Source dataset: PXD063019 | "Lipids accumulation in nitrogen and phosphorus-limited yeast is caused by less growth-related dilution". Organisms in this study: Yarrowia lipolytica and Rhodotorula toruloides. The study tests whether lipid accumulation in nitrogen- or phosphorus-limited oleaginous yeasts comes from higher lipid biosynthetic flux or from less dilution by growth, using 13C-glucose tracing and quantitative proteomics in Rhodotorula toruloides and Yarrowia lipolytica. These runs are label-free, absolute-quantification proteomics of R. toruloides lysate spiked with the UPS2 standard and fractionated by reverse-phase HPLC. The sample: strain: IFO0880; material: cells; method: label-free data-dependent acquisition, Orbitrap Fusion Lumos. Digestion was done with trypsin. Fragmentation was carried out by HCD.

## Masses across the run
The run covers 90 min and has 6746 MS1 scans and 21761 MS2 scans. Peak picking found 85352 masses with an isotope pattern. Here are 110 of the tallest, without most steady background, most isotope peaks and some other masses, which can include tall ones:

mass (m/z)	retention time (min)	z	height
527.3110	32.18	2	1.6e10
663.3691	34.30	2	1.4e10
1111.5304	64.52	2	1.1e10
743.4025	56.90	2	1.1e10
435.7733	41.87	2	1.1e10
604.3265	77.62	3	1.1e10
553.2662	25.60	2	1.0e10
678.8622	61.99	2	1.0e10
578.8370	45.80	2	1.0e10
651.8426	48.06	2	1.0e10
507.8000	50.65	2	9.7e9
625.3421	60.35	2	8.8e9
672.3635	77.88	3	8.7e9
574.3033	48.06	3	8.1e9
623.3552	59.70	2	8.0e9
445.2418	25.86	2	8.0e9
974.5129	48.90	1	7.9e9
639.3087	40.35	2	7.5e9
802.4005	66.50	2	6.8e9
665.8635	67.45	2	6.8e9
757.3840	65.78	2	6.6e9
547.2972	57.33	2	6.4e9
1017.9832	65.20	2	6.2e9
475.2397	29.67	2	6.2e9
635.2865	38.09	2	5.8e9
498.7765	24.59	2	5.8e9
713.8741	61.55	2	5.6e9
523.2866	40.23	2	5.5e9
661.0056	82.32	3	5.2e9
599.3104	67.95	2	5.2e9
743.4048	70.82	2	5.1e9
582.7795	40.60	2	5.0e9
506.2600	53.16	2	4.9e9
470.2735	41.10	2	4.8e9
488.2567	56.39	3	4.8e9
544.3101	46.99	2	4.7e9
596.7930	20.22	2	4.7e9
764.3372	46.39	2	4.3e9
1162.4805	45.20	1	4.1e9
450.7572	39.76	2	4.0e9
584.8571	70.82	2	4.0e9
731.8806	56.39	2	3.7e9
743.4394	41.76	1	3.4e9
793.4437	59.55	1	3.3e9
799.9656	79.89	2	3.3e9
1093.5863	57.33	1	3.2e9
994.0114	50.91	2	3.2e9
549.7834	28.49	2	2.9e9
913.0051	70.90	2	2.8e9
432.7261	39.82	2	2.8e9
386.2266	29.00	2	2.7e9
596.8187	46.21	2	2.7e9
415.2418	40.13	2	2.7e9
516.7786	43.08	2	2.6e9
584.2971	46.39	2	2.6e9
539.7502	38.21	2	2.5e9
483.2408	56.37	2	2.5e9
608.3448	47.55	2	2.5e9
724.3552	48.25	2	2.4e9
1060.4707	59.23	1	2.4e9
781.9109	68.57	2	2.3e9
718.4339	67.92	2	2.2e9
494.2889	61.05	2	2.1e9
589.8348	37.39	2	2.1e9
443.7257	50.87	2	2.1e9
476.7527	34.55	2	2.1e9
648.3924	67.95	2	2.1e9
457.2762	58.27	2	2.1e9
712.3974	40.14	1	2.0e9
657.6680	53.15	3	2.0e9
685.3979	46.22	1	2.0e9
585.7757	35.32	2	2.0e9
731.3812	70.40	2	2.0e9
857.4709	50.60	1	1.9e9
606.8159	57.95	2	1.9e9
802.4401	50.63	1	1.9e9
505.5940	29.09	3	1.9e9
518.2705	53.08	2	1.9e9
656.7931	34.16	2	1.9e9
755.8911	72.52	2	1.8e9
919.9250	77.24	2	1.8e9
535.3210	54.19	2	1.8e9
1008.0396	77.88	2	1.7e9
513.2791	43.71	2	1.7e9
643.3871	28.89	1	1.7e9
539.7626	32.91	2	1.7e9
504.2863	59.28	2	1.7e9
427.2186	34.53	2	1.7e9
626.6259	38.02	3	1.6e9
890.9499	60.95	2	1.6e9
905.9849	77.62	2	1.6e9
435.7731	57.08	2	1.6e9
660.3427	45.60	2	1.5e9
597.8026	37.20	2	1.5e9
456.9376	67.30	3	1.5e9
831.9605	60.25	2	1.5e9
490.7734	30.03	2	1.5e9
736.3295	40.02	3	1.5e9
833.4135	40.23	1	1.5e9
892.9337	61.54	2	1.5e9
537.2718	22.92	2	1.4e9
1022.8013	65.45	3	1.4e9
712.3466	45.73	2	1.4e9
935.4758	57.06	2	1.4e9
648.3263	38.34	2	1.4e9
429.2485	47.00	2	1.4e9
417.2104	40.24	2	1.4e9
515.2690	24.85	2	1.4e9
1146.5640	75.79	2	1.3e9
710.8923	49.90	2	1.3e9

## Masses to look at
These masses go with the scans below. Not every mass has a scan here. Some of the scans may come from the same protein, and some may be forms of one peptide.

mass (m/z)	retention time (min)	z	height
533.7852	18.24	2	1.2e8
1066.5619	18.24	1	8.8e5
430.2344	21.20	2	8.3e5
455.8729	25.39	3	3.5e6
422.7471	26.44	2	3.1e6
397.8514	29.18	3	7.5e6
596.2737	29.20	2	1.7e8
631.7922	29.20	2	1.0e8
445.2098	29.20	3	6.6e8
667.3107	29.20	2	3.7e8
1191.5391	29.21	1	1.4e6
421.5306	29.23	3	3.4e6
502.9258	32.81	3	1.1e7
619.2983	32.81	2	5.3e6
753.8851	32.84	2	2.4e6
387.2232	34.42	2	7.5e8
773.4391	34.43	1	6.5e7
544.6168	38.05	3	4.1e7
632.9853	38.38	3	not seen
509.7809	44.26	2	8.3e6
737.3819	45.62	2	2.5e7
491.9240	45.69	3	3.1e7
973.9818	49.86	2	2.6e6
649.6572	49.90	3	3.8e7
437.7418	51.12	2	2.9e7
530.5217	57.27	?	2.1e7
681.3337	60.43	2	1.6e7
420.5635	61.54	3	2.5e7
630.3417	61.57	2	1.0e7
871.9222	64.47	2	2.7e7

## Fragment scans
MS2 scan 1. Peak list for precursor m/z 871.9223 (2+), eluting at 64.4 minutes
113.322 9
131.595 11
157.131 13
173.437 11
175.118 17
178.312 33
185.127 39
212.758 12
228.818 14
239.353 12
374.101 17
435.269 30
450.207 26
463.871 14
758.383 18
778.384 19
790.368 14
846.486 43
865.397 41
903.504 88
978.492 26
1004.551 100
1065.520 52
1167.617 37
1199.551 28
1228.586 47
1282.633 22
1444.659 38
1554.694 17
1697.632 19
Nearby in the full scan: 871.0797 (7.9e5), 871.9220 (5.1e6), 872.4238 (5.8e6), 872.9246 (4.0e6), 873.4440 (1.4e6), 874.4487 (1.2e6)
Candidate: LAEM(+15.99)DYTGPNSIFIR
Match confidence: very high
Source protein: Bystin-domain containing protein (FGENESH: predicted gene_9.115, A0A0K3CIY9)
Identified fragments: y1 175.12 | y3 435.27 | y7 846.49 | y8 903.50 | y9 1004.55 | y10 1167.62 | y11 1282.63 | b2 185.13 | a2 157.13

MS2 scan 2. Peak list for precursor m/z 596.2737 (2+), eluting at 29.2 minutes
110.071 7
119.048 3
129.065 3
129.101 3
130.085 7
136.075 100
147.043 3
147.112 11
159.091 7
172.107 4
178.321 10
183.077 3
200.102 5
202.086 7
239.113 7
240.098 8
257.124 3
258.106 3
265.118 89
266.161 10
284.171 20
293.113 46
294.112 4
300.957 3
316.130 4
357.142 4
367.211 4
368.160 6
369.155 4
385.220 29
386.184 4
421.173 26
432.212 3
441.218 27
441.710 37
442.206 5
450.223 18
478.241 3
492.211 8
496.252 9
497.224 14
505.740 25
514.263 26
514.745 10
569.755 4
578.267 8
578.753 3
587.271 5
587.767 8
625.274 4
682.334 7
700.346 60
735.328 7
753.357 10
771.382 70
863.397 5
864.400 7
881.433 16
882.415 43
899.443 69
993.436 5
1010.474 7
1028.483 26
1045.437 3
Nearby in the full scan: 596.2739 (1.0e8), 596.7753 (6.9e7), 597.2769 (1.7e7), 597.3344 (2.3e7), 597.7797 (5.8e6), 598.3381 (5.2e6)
Candidate: YEQAWETHK
Match confidence: very high
Source protein: RHTO0S26e02036g1_1 (RHTO0S_26e02036g, A0A061BQW9)
Identified fragments: y1 147.11 | y2 284.17 | y3 385.22 | y4 514.26 | y5 700.35 | y6 771.38 | y7 899.44 | y7++ 450.22 | y8 1028.48 | y8++ 514.75 | b2 293.11 | b3 421.17 | b4 492.21 | b8 1045.44 | y1-H2O 129.10 | y1-NH3 130.09 | y2-H2O 266.16 | y3-H2O 367.21 | y4-H2O 496.25 | y5-H2O 682.33 | y7-H2O 881.43 | y7-NH3 882.42 | y7-H2O++ 441.22 | y7-NH3++ 441.71 | y8-H2O 1010.47 | y8-H2O++ 505.74 | a2 265.12 | prec-H2O++ 587.27 | prec-NH3++ 587.77 | int QA-CO 172.11 | int QA 200.10 | int TH 239.11 | int WE 316.13 | int ETH 368.16 | int QAW 386.18 | Imm-H 110.07 | Imm-Y 136.08 | Imm-W 159.09

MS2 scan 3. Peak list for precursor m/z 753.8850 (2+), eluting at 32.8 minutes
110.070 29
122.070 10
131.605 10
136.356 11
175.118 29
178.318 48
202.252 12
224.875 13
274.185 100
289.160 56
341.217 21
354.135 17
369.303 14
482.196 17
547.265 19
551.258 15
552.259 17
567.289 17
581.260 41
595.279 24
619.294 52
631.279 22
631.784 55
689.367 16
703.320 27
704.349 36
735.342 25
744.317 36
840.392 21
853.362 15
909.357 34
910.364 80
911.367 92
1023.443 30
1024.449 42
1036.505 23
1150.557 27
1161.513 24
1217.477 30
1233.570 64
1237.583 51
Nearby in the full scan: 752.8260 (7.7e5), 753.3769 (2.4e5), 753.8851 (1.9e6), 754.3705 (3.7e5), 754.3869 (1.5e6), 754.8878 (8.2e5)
Candidate: GLVSGGPVHQDADVR
Match confidence: very high
Source protein: BY PROTMAP: gi|472584950|gb|EMS22525.1| peroxisomal membrane protein [Rhodosporidium toruloides NP11] gi|647400914|emb|CDR46769.1| RHTO0S13e01420g1_1 [Rhodosporidium toruloides] (FGENESH: predicted gene_16.115, A0A0K3CQF3)
Identified fragments: y1 175.12 | y2 274.19 | y6 703.32 | y7 840.39 | y9 1036.51 | y10++ 547.27 | y11 1150.56 | y12 1237.58 | y12++ 619.29 | b13 1233.57 | b12-NH3++ 551.26 | Imm-H 110.07

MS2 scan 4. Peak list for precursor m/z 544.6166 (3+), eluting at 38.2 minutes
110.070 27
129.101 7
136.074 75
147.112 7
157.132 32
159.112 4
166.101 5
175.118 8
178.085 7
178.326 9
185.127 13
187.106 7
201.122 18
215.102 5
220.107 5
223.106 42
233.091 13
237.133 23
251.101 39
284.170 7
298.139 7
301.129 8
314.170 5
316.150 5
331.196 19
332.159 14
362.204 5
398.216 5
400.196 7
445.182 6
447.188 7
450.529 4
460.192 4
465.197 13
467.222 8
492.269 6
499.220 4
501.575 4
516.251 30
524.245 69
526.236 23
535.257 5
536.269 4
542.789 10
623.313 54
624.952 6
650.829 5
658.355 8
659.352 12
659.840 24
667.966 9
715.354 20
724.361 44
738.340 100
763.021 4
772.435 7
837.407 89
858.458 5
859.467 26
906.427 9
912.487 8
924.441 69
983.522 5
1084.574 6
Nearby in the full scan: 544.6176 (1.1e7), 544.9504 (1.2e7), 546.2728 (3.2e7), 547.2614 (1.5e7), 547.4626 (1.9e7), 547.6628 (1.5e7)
Candidate: ALEAYTATHQALASGK
Match confidence: high
Source protein: Large ribosomal subunit protein mL45 (FGENESH: predicted gene_3.263, A0A0K3CFH2)
Identified fragments: y1 147.11 | y4 362.20 | y9 912.49 | y10 983.52 | y10++ 492.27 | y11 1084.57 | y11++ 542.79 | y13++ 659.84 | y14++ 724.36 | b2 185.13 | b3 314.17 | y1-H2O 129.10 | y2-NH3 187.11 | y13-H2O++ 650.83 | y14-H2O++ 715.35 | b10-NH3++ 535.26 | a2 157.13 | Imm-H 110.07 | Imm-Y 136.07
Probably mixed in: YSVDVGYER, charge 2, m/z 544.26; its peaks: y1 175.12 | b2 251.10 | b4 465.20 | y3 467.22 | y4 524.25 | y5 623.31 | y6 738.34 | y7 837.41 | y8 924.44

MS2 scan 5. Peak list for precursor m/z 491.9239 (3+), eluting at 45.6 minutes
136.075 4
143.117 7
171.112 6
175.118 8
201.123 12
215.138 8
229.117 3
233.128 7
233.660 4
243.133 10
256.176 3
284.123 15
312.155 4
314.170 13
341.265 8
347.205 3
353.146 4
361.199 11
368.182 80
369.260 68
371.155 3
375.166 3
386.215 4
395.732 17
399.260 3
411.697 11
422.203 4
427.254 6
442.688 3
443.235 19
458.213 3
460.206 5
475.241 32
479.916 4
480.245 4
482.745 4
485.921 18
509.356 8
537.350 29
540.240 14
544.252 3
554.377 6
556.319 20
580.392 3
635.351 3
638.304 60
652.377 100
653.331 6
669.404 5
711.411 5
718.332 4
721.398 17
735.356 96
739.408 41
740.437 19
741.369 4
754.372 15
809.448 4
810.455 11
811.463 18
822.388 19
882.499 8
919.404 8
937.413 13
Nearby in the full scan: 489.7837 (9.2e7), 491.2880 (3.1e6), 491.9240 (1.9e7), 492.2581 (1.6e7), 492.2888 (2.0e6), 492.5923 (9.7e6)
Candidate: RVIPADSPYNWR
Match confidence: very high
Source protein: Large ribosomal subunit protein mL45 (FGENESH: predicted gene_3.263, A0A0K3CFH2)
Identified fragments: y1 175.12 | y2 361.20 | y3 475.24 | y4 638.30 | y5 735.36 | y5++ 368.18 | y6 822.39 | y6++ 411.70 | y7 937.41 | b2 256.18 | b3 369.26 | b4++ 233.66 | b5 537.35 | b6 652.38 | b7 739.41 | y3-NH3 458.21 | y5-NH3 718.33 | y7-H2O 919.40 | y7-H2O++ 460.21 | y9-H2O++ 544.25 | b6-NH3 635.35 | b7-H2O 721.40 | a3 341.27 | a5 509.36 | a7 711.41 | prec-H2O+++ 485.92 | int PAD 284.12 | int PADS 371.16 | int PYN 375.17 | Imm-Y 136.08
Probably mixed in: LEAILGPGGR, charge 2, m/z 491.79; its peaks: b2 243.13 | b3 314.17 | y4 386.22 | b4 427.25 | y5 443.24 | y6 556.32 | y7 669.40 | y8 740.44

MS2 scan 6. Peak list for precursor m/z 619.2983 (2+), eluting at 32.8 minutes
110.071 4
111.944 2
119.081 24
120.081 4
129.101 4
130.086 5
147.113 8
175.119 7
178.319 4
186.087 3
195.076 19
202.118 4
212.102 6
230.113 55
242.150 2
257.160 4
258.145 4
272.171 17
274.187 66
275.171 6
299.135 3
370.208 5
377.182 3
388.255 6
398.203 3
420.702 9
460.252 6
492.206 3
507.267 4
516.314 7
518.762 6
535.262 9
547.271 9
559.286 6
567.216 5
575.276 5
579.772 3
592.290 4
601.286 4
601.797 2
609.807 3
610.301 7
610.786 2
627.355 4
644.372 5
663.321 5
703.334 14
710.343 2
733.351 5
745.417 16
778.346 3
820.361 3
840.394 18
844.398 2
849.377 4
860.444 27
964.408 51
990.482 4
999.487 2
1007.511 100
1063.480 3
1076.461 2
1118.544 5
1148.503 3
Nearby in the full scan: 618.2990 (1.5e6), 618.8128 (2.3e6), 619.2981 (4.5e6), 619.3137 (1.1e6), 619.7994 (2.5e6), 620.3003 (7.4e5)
Compared with scan 3, the neutral mass is about 269.17 Da lighter. The peaks in common include that scan's y1, y2, y6, y7 and y10++. Moved by the same mass: scan 3's b13 to 964.41 (b10 here).
Candidate: SGGPVHQDADVR
Match confidence: very high
Source protein: BY PROTMAP: gi|472584950|gb|EMS22525.1| peroxisomal membrane protein [Rhodosporidium toruloides NP11] gi|647400914|emb|CDR46769.1| RHTO0S13e01420g1_1 [Rhodosporidium toruloides] (FGENESH: predicted gene_16.115, A0A0K3CQF3)
Identified fragments: y1 175.12 | y2 274.19 | y4 460.25 | y5 575.28 | y6 703.33 | y7 840.39 | y7++ 420.70 | y9++ 518.76 | y10++ 547.27 | b4 299.14 | b5 398.20 | b6 535.26 | b7 663.32 | b8 778.35 | b9 849.38 | b10 964.41 | b11 1063.48 | y2-NH3 257.16 | a5 370.21 | a6 507.27 | prec-NH3++ 610.79 | int GGP 212.10 | Imm-H 110.07

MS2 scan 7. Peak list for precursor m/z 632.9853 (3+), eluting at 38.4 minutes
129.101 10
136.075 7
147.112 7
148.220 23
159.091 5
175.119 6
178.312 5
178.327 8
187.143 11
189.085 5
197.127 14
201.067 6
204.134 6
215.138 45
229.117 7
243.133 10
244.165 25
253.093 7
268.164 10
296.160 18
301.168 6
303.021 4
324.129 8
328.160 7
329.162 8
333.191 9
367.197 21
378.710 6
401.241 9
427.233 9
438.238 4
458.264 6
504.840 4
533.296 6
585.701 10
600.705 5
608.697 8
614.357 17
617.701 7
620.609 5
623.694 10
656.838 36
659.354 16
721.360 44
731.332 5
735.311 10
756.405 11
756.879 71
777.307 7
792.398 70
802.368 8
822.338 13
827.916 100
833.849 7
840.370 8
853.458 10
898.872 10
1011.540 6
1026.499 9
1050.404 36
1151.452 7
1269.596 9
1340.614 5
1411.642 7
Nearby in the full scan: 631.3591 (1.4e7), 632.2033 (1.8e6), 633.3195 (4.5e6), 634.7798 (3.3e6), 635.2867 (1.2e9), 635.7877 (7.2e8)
Candidate: ELAAAESSREPPPGFNPK
Match confidence: very high
Source protein: Bystin-domain containing protein (FGENESH: predicted gene_9.115, A0A0K3CIY9)
Identified fragments: y1 147.11 | y2 244.17 | y6 659.35 | y7 756.41 | y7++ 378.71 | y8 853.46 | y8++ 427.23 | y12++ 656.84 | y13++ 721.36 | y14++ 756.88 | y15++ 792.40 | y16++ 827.92 | b2 243.13 | y1-H2O 129.10 | b3-H2O 296.16 | b4-H2O 367.20 | b5-H2O 438.24 | a2 215.14

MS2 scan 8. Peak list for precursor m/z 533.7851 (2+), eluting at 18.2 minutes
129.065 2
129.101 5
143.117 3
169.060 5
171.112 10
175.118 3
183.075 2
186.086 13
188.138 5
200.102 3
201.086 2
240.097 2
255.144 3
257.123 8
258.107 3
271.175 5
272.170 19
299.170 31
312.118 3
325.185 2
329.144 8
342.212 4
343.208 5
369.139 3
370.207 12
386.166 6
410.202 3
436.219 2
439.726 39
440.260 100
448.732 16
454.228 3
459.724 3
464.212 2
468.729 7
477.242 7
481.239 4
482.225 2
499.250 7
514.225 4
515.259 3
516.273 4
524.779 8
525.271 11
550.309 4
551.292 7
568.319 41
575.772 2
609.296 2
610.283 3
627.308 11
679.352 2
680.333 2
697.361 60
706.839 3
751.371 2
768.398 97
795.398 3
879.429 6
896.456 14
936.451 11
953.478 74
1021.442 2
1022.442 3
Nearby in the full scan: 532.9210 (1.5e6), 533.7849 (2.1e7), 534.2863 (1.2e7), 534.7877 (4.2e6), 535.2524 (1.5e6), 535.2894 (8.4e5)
Candidate: IGQAEQPAPR
Match confidence: very high
Source protein: Bystin-domain containing protein (FGENESH: predicted gene_9.115, A0A0K3CIY9)
Identified fragments: y1 175.12 | y2 272.17 | y3 343.21 | y4 440.26 | y5 568.32 | y6 697.36 | y7 768.40 | y8 896.46 | y8++ 448.73 | y9 953.48 | y9++ 477.24 | b2 171.11 | b3 299.17 | b4 370.21 | b5 499.25 | b6 627.31 | b8 795.40 | y2-NH3 255.14 | y5-NH3 551.29 | y6-H2O 679.35 | y6-NH3 680.33 | y7-NH3 751.37 | y8-NH3 879.43 | y8-H2O++ 439.73 | y9-NH3 936.45 | y9-NH3++ 468.73 | b5-H2O 481.24 | b5-NH3 482.23 | b6-H2O 609.30 | b6-NH3 610.28 | a2 143.12 | a3 271.18 | a4 342.21 | prec-H2O++ 524.78 | prec-NH3++ 525.27 | int AE-H2O 183.08 | int GQ 186.09 | int QA 200.10 | int AE 201.09 | int EQ-H2O 240.10 | int GQA 257.12 | int EQ 258.11 | int QAE 329.14 | int GQAE 386.17

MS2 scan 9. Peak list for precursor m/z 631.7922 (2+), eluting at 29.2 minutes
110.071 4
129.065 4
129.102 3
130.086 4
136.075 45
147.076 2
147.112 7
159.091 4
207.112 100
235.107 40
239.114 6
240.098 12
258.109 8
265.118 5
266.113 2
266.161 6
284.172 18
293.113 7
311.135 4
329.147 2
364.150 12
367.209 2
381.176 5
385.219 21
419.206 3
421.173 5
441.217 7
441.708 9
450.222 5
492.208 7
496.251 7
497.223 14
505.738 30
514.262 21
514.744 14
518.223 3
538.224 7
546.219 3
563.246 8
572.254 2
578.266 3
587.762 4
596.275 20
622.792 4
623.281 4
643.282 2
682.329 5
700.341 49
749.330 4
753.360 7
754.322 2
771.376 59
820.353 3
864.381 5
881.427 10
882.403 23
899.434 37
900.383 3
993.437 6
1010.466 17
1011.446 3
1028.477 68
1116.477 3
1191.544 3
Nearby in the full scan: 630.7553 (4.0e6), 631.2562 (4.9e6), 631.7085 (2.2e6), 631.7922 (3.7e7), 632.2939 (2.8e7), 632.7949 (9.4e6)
Relative to scan 2, this peptide measures about 71.04 Da heavier. The two peak together, so the shorter may have broken off the longer in the ion source. Shared peaks include that scan's y3, y4, y5, y6, y7, y7++, y8 and y8++. Shifted by that mass: that scan's b2 to 364.15 (b3 here), b3 to 492.21 (b4 here), b4 to 563.25 (b5 here), b8 to 1116.48 (b9 here).
Candidate: AYEQAWETHK
Match confidence: very high
Source protein: RHTO0S26e02036g1_1 (RHTO0S_26e02036g, A0A061BQW9)
Identified fragments: y1 147.11 | y2 284.17 | y3 385.22 | y4 514.26 | y5 700.34 | y6 771.38 | y7 899.43 | y7++ 450.22 | y8 1028.48 | y8++ 514.74 | y9 1191.54 | y9++ 596.28 | b2 235.11 | b3 364.15 | b4 492.21 | b5 563.25 | b6 749.33 | b9 1116.48 | y1-H2O 129.10 | y1-NH3 130.09 | y2-H2O 266.16 | y3-H2O 367.21 | y4-H2O 496.25 | y5-H2O 682.33 | y6-H2O 753.36 | y7-H2O 881.43 | y7-NH3 882.40 | y7-H2O++ 441.22 | y7-NH3++ 441.71 | y8-H2O 1010.47 | y8-NH3 1011.45 | y8-H2O++ 505.74 | y9-NH3++ 587.76 | b5-NH3 546.22 | a2 207.11 | prec-H2O++ 622.79 | prec-NH3++ 623.28 | int TH 239.11 | int EQ-H2O 240.10 | int EQ 258.11 | int YE-CO 265.12 | int YE 293.11 | int EQA-H2O 311.14 | int EQA 329.15 | int YEQ 421.17 | Imm-H 110.07 | Imm-Y 136.08 | Imm-W 159.09

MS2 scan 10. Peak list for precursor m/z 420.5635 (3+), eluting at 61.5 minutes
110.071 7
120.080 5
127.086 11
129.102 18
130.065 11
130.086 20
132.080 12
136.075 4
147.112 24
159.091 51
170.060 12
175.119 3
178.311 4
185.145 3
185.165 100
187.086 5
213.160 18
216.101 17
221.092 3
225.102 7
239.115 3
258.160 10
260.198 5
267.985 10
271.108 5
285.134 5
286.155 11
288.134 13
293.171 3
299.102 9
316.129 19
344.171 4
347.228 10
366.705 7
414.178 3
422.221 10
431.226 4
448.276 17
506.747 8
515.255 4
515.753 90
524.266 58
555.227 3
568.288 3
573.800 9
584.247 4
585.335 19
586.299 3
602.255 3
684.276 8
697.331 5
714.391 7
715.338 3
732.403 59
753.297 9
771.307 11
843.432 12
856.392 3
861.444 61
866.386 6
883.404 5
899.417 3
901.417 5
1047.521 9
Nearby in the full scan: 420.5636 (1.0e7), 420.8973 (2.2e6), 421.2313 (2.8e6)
Candidate: LVWEFHTSLK
Match confidence: very high
Source protein: Putative ribosomal protein (FGENESH: predicted gene_10.2, A0A0K3CI39)
Identified fragments: y1 147.11 | y2 260.20 | y3 347.23 | y4 448.28 | y5 585.34 | y5++ 293.17 | y6 732.40 | y6++ 366.71 | y7 861.44 | y7++ 431.23 | y8 1047.52 | y8++ 524.27 | y9++ 573.80 | b2 213.16 | y1-H2O 129.10 | y1-NH3 130.09 | y6-H2O 714.39 | y7-H2O 843.43 | y7-H2O++ 422.22 | y8-H2O++ 515.26 | y8-NH3++ 515.75 | a2 185.17 | int HT 239.12 | int VW-CO 258.16 | int FH 285.13 | int VW 286.16 | int WE-CO 288.13 | int WE 316.13 | int EFH 414.18 | Imm-H 110.07 | Imm-F 120.08 | Imm-W 159.09

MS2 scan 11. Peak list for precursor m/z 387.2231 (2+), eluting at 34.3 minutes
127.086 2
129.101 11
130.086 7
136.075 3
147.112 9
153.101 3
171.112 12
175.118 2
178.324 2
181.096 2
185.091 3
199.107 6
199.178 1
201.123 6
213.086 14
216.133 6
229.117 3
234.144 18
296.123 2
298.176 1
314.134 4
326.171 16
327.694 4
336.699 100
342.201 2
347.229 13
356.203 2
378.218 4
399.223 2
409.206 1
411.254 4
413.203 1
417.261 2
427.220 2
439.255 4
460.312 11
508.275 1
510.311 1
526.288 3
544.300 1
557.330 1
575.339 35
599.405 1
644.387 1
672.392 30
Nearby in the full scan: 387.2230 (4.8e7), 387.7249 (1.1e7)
Candidate: TPDILSK
Match confidence: very high
Source protein: RHTO0S26e02036g1_1 (RHTO0S_26e02036g, A0A061BQW9)
Identified fragments: y1 147.11 | y2 234.14 | y3 347.23 | y4 460.31 | y5 575.34 | y6 672.39 | y6++ 336.70 | b2 199.11 | b3 314.13 | b4 427.22 | y1-H2O 129.10 | y1-NH3 130.09 | y2-H2O 216.13 | y5-H2O 557.33 | y6-H2O++ 327.69 | b2-H2O 181.10 | b3-H2O 296.12 | b4-H2O 409.21 | a2 171.11 | a4 399.22 | prec-H2O++ 378.22 | int PD-CO 185.09 | int LS 201.12 | int PD 213.09 | int DI 229.12 | int PDI 326.17 | int DIL 342.20 | int PDIL 439.26 | int PDILS 526.29

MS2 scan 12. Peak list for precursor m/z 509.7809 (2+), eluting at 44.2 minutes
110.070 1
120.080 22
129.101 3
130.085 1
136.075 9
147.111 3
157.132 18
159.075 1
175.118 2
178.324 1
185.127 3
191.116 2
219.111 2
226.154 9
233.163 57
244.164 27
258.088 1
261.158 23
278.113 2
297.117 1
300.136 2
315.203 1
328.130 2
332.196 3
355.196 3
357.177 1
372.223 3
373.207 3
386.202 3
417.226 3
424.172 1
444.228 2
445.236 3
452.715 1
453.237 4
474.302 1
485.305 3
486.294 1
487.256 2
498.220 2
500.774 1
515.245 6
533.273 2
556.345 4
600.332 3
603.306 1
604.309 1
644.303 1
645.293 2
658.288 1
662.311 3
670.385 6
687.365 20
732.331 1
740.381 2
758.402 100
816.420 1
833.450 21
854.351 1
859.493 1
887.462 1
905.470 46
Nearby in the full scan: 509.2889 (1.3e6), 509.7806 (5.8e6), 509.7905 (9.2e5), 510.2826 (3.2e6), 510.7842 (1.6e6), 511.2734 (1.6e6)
Candidate: IFASNLEPK
Match confidence: very high
Source protein: Bystin-domain containing protein (FGENESH: predicted gene_9.115, A0A0K3CIY9)
Identified fragments: y1 147.11 | y2 244.16 | y3 373.21 | y4 486.29 | y5 600.33 | y6 687.37 | y7 758.40 | y8 905.47 | y8++ 453.24 | b2 261.16 | b3 332.20 | b5 533.27 | y1-H2O 129.10 | y1-NH3 130.09 | y2-H2O 226.15 | y3-H2O 355.20 | y8-H2O 887.46 | y8-H2O++ 444.23 | a2 233.16 | prec-H2O++ 500.77 | int AS 159.08 | int FA-CO 191.12 | int FA 219.11 | int NLE 357.18 | int ASNL 386.20 | Imm-F 120.08

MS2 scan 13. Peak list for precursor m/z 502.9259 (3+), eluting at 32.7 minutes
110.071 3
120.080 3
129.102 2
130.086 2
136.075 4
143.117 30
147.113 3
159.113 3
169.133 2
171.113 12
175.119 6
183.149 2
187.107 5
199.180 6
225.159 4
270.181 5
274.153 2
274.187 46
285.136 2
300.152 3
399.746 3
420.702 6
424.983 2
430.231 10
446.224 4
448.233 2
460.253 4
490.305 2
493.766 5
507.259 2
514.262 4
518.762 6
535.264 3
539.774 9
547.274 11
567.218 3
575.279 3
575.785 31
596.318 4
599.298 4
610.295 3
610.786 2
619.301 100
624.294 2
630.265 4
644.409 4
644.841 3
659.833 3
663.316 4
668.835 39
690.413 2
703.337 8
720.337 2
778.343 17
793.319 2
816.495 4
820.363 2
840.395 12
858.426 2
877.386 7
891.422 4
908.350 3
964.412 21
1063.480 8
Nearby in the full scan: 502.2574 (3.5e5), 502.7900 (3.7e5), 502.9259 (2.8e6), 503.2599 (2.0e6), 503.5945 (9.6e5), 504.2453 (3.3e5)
Same neutral mass as scan 3, at another charge and at about the same time. Recurring here: that scan's y1, y2, y7, y10++ and y12++.
Candidate: GLVSGGPVHQDADVR
Match confidence: very high
Source protein: BY PROTMAP: gi|472584950|gb|EMS22525.1| peroxisomal membrane protein [Rhodosporidium toruloides NP11] gi|647400914|emb|CDR46769.1| RHTO0S13e01420g1_1 [Rhodosporidium toruloides] (FGENESH: predicted gene_16.115, A0A0K3CQF3)
Identified fragments: y1 175.12 | y2 274.19 | y4 460.25 | y5 575.28 | y6 703.34 | y7 840.40 | y7++ 420.70 | y9++ 518.76 | y10++ 547.27 | y11++ 575.79 | y12++ 619.30 | y13++ 668.84 | y13+++ 446.22 | b2 171.11 | b3 270.18 | y12-H2O++ 610.30 | y12-NH3++ 610.79 | y13-H2O++ 659.83 | a2 143.12 | int VS-CO 159.11 | int VS 187.11 | Imm-H 110.07

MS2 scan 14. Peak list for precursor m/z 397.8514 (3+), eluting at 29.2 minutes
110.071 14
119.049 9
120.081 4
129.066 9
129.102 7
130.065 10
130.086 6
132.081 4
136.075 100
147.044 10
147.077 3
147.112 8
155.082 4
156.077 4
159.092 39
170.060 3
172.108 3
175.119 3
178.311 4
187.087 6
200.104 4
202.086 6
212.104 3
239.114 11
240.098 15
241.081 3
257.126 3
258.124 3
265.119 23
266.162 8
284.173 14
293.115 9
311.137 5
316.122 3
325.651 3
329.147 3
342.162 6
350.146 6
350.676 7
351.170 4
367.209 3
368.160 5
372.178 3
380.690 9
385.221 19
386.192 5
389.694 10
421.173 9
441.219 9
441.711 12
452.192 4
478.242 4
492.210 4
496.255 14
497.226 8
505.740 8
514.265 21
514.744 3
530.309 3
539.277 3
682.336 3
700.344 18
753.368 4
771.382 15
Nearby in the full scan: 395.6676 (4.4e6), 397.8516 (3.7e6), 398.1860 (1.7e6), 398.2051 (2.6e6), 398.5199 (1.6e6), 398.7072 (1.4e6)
The same neutral mass as scan 2, in a different charge state and at about the same time. Shared peaks include scan 2's b4, y1, y2, y3, y4, y5, y6 and y8++.
Candidate: YEQAWETHK
Match confidence: very high
Source protein: RHTO0S26e02036g1_1 (RHTO0S_26e02036g, A0A061BQW9)
Identified fragments: y1 147.11 | y2 284.17 | y3 385.22 | y4 514.27 | y5 700.34 | y5++ 350.68 | y6 771.38 | y6++ 386.19 | y8++ 514.74 | b2 293.12 | b3 421.17 | b4 492.21 | y1-H2O 129.10 | y1-NH3 130.09 | y2-H2O 266.16 | y3-H2O 367.21 | y4-H2O 496.26 | y5-H2O 682.34 | y5-NH3++ 342.16 | y6-H2O 753.37 | y7-H2O++ 441.22 | y7-NH3++ 441.71 | y8-H2O++ 505.74 | a2 265.12 | int QA-CO 172.11 | int QA 200.10 | int TH 239.11 | int AW 258.12 | int EQA-H2O 311.14 | int EQA 329.15 | int ETH-H2O 350.15 | int ETH 368.16 | Imm-H 110.07 | Imm-Y 136.08 | Imm-W 159.09

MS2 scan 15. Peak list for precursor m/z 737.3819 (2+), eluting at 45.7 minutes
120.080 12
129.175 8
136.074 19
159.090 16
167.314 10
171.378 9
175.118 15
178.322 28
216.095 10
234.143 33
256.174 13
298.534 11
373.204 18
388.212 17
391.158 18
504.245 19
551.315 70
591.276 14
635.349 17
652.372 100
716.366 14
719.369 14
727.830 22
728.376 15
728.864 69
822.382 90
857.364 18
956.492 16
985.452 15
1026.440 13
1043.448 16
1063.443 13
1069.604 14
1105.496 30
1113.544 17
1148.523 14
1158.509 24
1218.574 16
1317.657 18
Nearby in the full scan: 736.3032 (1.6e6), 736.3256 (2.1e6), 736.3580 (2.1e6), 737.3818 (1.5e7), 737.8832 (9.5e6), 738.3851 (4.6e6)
Same neutral mass as scan 5, at another charge and at about the same time. Recurring here: scan 5's b2, b6, y1 and y6.
Candidate: RVIPADSPYNWR
Match confidence: high
Source protein: Large ribosomal subunit protein mL45 (FGENESH: predicted gene_3.263, A0A0K3CFH2)
Identified fragments: y1 175.12 | y6 822.38 | y9 1105.50 | y10 1218.57 | y11 1317.66 | b2 256.17 | b6 652.37 | b6-NH3 635.35 | prec-H2O++ 728.38 | prec-NH3++ 728.86 | Imm-Y 136.07 | Imm-W 159.09

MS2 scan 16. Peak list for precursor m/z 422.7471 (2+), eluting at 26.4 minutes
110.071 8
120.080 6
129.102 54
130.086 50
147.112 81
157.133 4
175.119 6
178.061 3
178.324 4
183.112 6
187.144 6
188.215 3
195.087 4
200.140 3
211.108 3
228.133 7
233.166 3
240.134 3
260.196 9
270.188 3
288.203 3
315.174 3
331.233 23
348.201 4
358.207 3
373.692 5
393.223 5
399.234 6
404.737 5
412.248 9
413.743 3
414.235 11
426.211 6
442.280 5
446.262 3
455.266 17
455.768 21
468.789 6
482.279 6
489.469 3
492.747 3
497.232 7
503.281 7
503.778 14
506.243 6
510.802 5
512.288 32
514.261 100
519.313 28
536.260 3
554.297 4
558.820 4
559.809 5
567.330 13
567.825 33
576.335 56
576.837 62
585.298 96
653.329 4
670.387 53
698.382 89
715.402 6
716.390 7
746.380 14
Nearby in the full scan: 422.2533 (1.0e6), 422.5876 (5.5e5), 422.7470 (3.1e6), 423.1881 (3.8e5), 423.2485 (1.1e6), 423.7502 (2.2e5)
Candidate: RLEDALK
Match confidence: low
Source protein: ATP synthase subunit 5, mitochondrial (FGENESH: predicted gene_3.592, A0A0K3CCM0), if the peptide is right
Identified fragments: y1 147.11 | y2 260.20 | y3 331.23 | y4 446.26 | b2 270.19 | b3 399.23 | b4 514.26 | b5 585.30 | b6 698.38 | y1-H2O 129.10 | y1-NH3 130.09 | b4-NH3 497.23 | a6 670.39 | prec-H2O++ 413.74 | prec-NH3++ 414.24

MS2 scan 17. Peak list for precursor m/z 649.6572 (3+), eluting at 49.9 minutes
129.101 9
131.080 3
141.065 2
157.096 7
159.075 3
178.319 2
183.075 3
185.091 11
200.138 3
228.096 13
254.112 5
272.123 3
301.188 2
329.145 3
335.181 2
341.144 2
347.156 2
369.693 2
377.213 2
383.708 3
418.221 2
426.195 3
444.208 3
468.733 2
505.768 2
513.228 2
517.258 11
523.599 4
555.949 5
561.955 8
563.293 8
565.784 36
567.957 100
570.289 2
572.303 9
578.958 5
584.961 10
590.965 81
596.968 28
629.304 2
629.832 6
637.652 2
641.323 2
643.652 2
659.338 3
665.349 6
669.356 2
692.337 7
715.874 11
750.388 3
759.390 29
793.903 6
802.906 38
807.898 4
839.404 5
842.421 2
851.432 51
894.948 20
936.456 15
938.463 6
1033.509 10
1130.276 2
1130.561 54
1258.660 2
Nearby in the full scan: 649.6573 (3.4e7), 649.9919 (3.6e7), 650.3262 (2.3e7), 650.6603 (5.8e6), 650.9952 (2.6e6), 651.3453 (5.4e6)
Candidate: ASSPSSTAKPPPFEWTTR
Match confidence: very high
Source protein: Uncharacterized protein (FGENESH: predicted gene_10.252, A0A0K3CIR1)
Identified fragments: y3 377.21 | y4 563.29 | y5 692.34 | y6 839.40 | y7 936.46 | y7++ 468.73 | y8 1033.51 | y8++ 517.26 | y9 1130.56 | y9++ 565.78 | y10 1258.66 | y10++ 629.83 | y11++ 665.35 | y12++ 715.87 | y13++ 759.39 | y14++ 802.91 | y15++ 851.43 | y15+++ 567.96 | y16++ 894.95 | y16+++ 596.97 | y17++ 938.46 | b2 159.08 | y13-H2O++ 750.39 | y14-H2O++ 793.90 | y15-H2O++ 842.42 | b2-H2O 141.07 | b3-H2O 228.10 | a2 131.08 | prec-H2O+++ 643.65 | int SP-CO 157.10 | int SP 185.09 | int AK 200.14 | int SSP-H2O 254.11 | int SSP 272.12 | int TAK 301.19 | int SSTA 347.16 | int PSSTA 444.21 | int PSSTAK 572.30

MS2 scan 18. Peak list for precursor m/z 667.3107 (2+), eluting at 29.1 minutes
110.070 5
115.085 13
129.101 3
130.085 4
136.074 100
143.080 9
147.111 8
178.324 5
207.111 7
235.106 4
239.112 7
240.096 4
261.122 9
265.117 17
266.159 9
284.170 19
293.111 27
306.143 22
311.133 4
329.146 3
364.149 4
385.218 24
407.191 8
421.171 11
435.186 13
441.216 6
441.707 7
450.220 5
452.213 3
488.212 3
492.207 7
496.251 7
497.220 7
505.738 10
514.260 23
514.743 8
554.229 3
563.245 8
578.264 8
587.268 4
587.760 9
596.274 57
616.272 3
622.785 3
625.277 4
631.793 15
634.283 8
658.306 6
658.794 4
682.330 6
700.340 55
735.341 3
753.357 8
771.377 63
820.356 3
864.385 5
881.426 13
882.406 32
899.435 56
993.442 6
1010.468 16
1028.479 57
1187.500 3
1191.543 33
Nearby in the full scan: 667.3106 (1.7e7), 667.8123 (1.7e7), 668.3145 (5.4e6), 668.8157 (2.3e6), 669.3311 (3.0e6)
Against scan 9, this peptide measures about 71.04 Da heavier. The two peak together, so the shorter may have broken off the longer in the ion source. Recurring here: scan 9's y5, y6, y7, y7++, y8, y8++, y9 and y9++. Shifted by that mass: scan 9's b2 to 306.14 (b3 here), b3 to 435.19 (b4 here), b4 to 563.25 (b5 here), b5 to 634.28 (b6 here), b6 to 820.36 (b7 here).
Candidate: AAYEQAWETHK
Match confidence: very high
Source protein: RHTO0S26e02036g1_1 (RHTO0S_26e02036g, A0A061BQW9)
Identified fragments: y1 147.11 | y2 284.17 | y3 385.22 | y4 514.26 | y5 700.34 | y6 771.38 | y7 899.44 | y7++ 450.22 | y8 1028.48 | y8++ 514.74 | y9 1191.54 | y9++ 596.27 | y10++ 631.79 | b2 143.08 | b3 306.14 | b4 435.19 | b5 563.25 | b6 634.28 | b7 820.36 | b10 1187.50 | y1-H2O 129.10 | y1-NH3 130.09 | y2-H2O 266.16 | y4-H2O 496.25 | y5-H2O 682.33 | y6-H2O 753.36 | y7-H2O 881.43 | y7-NH3 882.41 | y7-H2O++ 441.22 | y7-NH3++ 441.71 | y8-H2O 1010.47 | y8-H2O++ 505.74 | y9-H2O++ 587.27 | y9-NH3++ 587.76 | y10-H2O++ 622.79 | b6-H2O 616.27 | a2 115.09 | a4 407.19 | prec-H2O++ 658.31 | prec-NH3++ 658.79 | int AY-CO 207.11 | int AY 235.11 | int TH 239.11 | int YE-CO 265.12 | int YE 293.11 | int EQA-H2O 311.13 | int EQA 329.15 | int AYE 364.15 | int YEQ 421.17 | int AWET 488.21 | int AYEQ 492.21 | Imm-H 110.07 | Imm-Y 136.07

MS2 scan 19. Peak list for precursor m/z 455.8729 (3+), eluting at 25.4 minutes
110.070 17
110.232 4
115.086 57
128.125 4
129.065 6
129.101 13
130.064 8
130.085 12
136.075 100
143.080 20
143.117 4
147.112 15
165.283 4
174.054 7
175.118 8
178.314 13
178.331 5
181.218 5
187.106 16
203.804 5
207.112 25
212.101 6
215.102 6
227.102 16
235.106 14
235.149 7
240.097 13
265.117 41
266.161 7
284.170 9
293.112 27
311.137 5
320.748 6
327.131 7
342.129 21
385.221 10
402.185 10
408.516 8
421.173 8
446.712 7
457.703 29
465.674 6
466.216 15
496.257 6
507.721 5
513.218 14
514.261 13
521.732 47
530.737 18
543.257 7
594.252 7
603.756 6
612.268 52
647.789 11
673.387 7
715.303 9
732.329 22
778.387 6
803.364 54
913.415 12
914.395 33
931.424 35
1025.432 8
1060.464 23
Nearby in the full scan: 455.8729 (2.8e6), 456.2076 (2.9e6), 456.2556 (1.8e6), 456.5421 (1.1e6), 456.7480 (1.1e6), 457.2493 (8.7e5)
Compared with scan 18, the neutral mass is about 31.99 Da heavier. Shared peaks include that scan's b2, y1, y2, y3 and y4. Moved by the same mass, divided by the ion's charge: scan 18's y5 to 732.33, y6 to 803.36, y7 to 931.42, y7++ to 466.22, y8 to 1060.46.
Candidate: AAYEQAW(+31.99)ETHK
Match confidence: high
Source protein: RHTO0S26e02036g1_1 (RHTO0S_26e02036g, A0A061BQW9)
Identified fragments: y1 147.11 | y2 284.17 | y3 385.22 | y4 514.26 | y5 732.33 | y6 803.36 | y6++ 402.19 | y7 931.42 | y7++ 466.22 | y8 1060.46 | y8++ 530.74 | y9++ 612.27 | y9+++ 408.52 | y10++ 647.79 | b2 143.08 | y1-H2O 129.10 | y1-NH3 130.09 | y2-H2O 266.16 | y4-H2O 496.26 | y5-NH3 715.30 | y7-H2O 913.42 | y7-NH3 914.40 | y7-NH3++ 457.70 | y8-H2O++ 521.73 | y9-NH3++ 603.76 | a2 115.09 | int AY-CO 207.11 | int AY 235.11 | int YE-CO 265.12 | int YE 293.11 | int YEQ 421.17 | Imm-H 110.07 | Imm-Y 136.08

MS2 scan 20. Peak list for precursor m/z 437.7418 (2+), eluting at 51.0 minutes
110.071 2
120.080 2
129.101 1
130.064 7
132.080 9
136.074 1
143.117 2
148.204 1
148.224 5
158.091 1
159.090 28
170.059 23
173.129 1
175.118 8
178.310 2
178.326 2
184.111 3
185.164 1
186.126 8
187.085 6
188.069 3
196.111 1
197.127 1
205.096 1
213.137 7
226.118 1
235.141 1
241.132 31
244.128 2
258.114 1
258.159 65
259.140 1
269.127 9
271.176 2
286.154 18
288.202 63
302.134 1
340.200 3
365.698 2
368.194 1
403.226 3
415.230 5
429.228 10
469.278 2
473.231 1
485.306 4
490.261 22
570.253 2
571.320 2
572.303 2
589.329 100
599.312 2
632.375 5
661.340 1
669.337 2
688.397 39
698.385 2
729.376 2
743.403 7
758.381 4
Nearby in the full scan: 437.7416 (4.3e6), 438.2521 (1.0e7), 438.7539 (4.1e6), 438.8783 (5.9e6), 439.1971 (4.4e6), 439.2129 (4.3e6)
Candidate: WVVSDLR
Match confidence: very high
Source protein: Uncharacterized protein (FGENESH: predicted gene_10.252, A0A0K3CIR1)
Identified fragments: y1 175.12 | y2 288.20 | y3 403.23 | y4 490.26 | y5 589.33 | y6 688.40 | b2 286.15 | y1-NH3 158.09 | y2-NH3 271.18 | y4-NH3 473.23 | y5-H2O 571.32 | y5-NH3 572.30 | a2 258.16 | prec-NH3++ 429.23 | int VSD 302.13 | Imm-W 159.09

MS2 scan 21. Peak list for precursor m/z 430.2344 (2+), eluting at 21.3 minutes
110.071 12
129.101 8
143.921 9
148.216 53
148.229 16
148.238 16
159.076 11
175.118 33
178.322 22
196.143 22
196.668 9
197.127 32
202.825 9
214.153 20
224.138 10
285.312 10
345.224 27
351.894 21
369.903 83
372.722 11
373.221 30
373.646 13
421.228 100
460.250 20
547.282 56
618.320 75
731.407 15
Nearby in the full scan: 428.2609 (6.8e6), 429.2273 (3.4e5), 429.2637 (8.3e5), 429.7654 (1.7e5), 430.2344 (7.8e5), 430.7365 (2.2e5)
Candidate: QLASDAVR
Match confidence: very high
Source protein: BY PROTMAP: gi|472584950|gb|EMS22525.1| peroxisomal membrane protein [Rhodosporidium toruloides NP11] gi|647400914|emb|CDR46769.1| RHTO0S13e01420g1_1 [Rhodosporidium toruloides] (FGENESH: predicted gene_16.115, A0A0K3CQF3)
Identified fragments: y1 175.12 | y3 345.22 | y4 460.25 | y5 547.28 | y6 618.32 | y7 731.41 | b2-H2O 224.14 | a2 214.15 | prec-H2O++ 421.23 | int AS 159.08

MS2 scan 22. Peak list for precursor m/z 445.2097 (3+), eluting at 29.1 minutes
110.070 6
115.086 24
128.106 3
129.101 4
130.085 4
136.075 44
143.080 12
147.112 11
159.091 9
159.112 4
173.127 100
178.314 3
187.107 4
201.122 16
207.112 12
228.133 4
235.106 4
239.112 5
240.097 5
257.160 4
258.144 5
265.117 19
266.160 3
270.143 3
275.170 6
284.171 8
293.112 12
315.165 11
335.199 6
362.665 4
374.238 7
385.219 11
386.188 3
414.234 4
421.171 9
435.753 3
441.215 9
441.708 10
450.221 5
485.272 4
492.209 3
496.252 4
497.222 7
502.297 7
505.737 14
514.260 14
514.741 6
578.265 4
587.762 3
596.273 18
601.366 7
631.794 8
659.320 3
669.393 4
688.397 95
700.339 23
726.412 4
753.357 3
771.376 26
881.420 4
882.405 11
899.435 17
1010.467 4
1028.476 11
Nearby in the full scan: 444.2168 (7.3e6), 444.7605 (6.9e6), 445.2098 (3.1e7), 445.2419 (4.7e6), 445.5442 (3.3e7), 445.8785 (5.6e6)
The same neutral mass as scan 18, in a different charge state and at about the same time. Shared peaks include that scan's y5, y6, y7, y7++, y8, y8++, y9++ and y10++.
Candidate: AAYEQAWETHK
Match confidence: very high
Source protein: RHTO0S26e02036g1_1 (RHTO0S_26e02036g, A0A061BQW9)
Identified fragments: y1 147.11 | y2 284.17 | y3 385.22 | y4 514.26 | y5 700.34 | y6 771.38 | y6++ 386.19 | y7 899.44 | y7++ 450.22 | y8 1028.48 | y8++ 514.74 | y9++ 596.27 | y10++ 631.79 | b2 143.08 | y1-H2O 129.10 | y1-NH3 130.09 | y2-H2O 266.16 | y4-H2O 496.25 | y7-H2O 881.42 | y7-NH3 882.41 | y7-H2O++ 441.22 | y7-NH3++ 441.71 | y8-H2O 1010.47 | y8-H2O++ 505.74 | y9-NH3++ 587.76 | a2 115.09 | int AY-CO 207.11 | int AY 235.11 | int TH 239.11 | int YE-CO 265.12 | int YE 293.11 | int YEQ 421.17 | int AYEQ 492.21 | Imm-H 110.07 | Imm-Y 136.08 | Imm-W 159.09

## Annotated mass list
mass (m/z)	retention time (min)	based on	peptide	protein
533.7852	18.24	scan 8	IGQAEQPAPR	Bystin-domain containing protein (A0A0K3CIY9)
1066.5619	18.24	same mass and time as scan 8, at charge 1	IGQAEQPAPR	Bystin-domain containing protein (A0A0K3CIY9)
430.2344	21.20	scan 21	QLASDAVR	BY PROTMAP: gi|472584950|gb|EMS22525.1| peroxisomal membrane protein [Rhodosporidium toruloides NP11] gi|647400914|emb|CDR46769.1| RHTO0S13e01420g1_1 [Rhodosporidium toruloides] (A0A0K3CQF3)
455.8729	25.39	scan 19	AAYEQAW(+31.99)ETHK	RHTO0S26e02036g1_1 (A0A061BQW9)
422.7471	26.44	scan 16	RLEDALK (uncertain)	ATP synthase subunit 5, mitochondrial (A0A0K3CCM0), if the peptide is right
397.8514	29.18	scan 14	YEQAWETHK	RHTO0S26e02036g1_1 (A0A061BQW9)
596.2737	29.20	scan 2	YEQAWETHK	RHTO0S26e02036g1_1 (A0A061BQW9)
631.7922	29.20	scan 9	AYEQAWETHK	RHTO0S26e02036g1_1 (A0A061BQW9)
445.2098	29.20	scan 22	AAYEQAWETHK	RHTO0S26e02036g1_1 (A0A061BQW9)
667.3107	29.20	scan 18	AAYEQAWETHK	RHTO0S26e02036g1_1 (A0A061BQW9)
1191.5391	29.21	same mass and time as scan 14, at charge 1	YEQAWETHK	RHTO0S26e02036g1_1 (A0A061BQW9)
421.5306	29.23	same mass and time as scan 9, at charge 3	AYEQAWETHK	RHTO0S26e02036g1_1 (A0A061BQW9)
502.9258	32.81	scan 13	GLVSGGPVHQDADVR	BY PROTMAP: gi|472584950|gb|EMS22525.1| peroxisomal membrane protein [Rhodosporidium toruloides NP11] gi|647400914|emb|CDR46769.1| RHTO0S13e01420g1_1 [Rhodosporidium toruloides] (A0A0K3CQF3)
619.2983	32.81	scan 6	SGGPVHQDADVR	BY PROTMAP: gi|472584950|gb|EMS22525.1| peroxisomal membrane protein [Rhodosporidium toruloides NP11] gi|647400914|emb|CDR46769.1| RHTO0S13e01420g1_1 [Rhodosporidium toruloides] (A0A0K3CQF3)
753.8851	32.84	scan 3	GLVSGGPVHQDADVR	BY PROTMAP: gi|472584950|gb|EMS22525.1| peroxisomal membrane protein [Rhodosporidium toruloides NP11] gi|647400914|emb|CDR46769.1| RHTO0S13e01420g1_1 [Rhodosporidium toruloides] (A0A0K3CQF3)
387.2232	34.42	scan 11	TPDILSK	RHTO0S26e02036g1_1 (A0A061BQW9)
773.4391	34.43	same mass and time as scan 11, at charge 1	TPDILSK	RHTO0S26e02036g1_1 (A0A061BQW9)
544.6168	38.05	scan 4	ALEAYTATHQALASGK	Large ribosomal subunit protein mL45 (A0A0K3CFH2)
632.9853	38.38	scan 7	ELAAAESSREPPPGFNPK	Bystin-domain containing protein (A0A0K3CIY9)
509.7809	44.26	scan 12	IFASNLEPK	Bystin-domain containing protein (A0A0K3CIY9)
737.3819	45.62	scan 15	RVIPADSPYNWR	Large ribosomal subunit protein mL45 (A0A0K3CFH2)
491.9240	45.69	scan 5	RVIPADSPYNWR	Large ribosomal subunit protein mL45 (A0A0K3CFH2)
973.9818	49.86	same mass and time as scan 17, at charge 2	ASSPSSTAKPPPFEWTTR	Uncharacterized protein (A0A0K3CIR1)
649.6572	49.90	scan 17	ASSPSSTAKPPPFEWTTR	Uncharacterized protein (A0A0K3CIR1)
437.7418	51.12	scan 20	WVVSDLR	Uncharacterized protein (A0A0K3CIR1)
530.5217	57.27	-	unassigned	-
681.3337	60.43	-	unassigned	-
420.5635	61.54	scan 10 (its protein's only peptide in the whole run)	LVWEFHTSLK	Putative ribosomal protein (A0A0K3CI39) (rests on one peptide)
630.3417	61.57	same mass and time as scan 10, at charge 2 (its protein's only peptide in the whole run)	LVWEFHTSLK	Putative ribosomal protein (A0A0K3CI39) (rests on one peptide)
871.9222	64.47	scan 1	LAEM(+15.99)DYTGPNSIFIR	Bystin-domain containing protein (A0A0K3CIY9)

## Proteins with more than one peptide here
- Scans 1, 7, 8 and 12: 4 peptides of Bystin-domain containing protein (FGENESH: predicted gene_9.115, A0A0K3CIY9). These scans cover residues 149-176, 232-240 and 325-339 of its 438 residues.
- Scans 2, 9, 11, 14, 18, 19 and 22: 4 peptides of RHTO0S26e02036g1_1 (RHTO0S_26e02036g, A0A061BQW9). These scans cover residues 31-41 and 116-122 of its 335 residues.
- Scans 3, 6, 13 and 21: 3 peptides of BY PROTMAP: gi|472584950|gb|EMS22525.1| peroxisomal membrane protein [Rhodosporidium toruloides NP11] gi|647400914|emb|CDR46769.1| RHTO0S13e01420g1_1 [Rhodosporidium toruloides] (FGENESH: predicted gene_16.115, A0A0K3CQF3). These scans cover residues 409-416 and 732-746 of its 776 residues.
- Scans 4, 5 and 15: 2 peptides of Large ribosomal subunit protein mL45 (FGENESH: predicted gene_3.263, A0A0K3CFH2). These scans cover residues 87-98 and 134-149 of its 276 residues.
- Scans 17 and 20: 2 peptides of Uncharacterized protein (FGENESH: predicted gene_10.252, A0A0K3CIR1). These scans cover residues 148-165 and 256-262 of its 345 residues.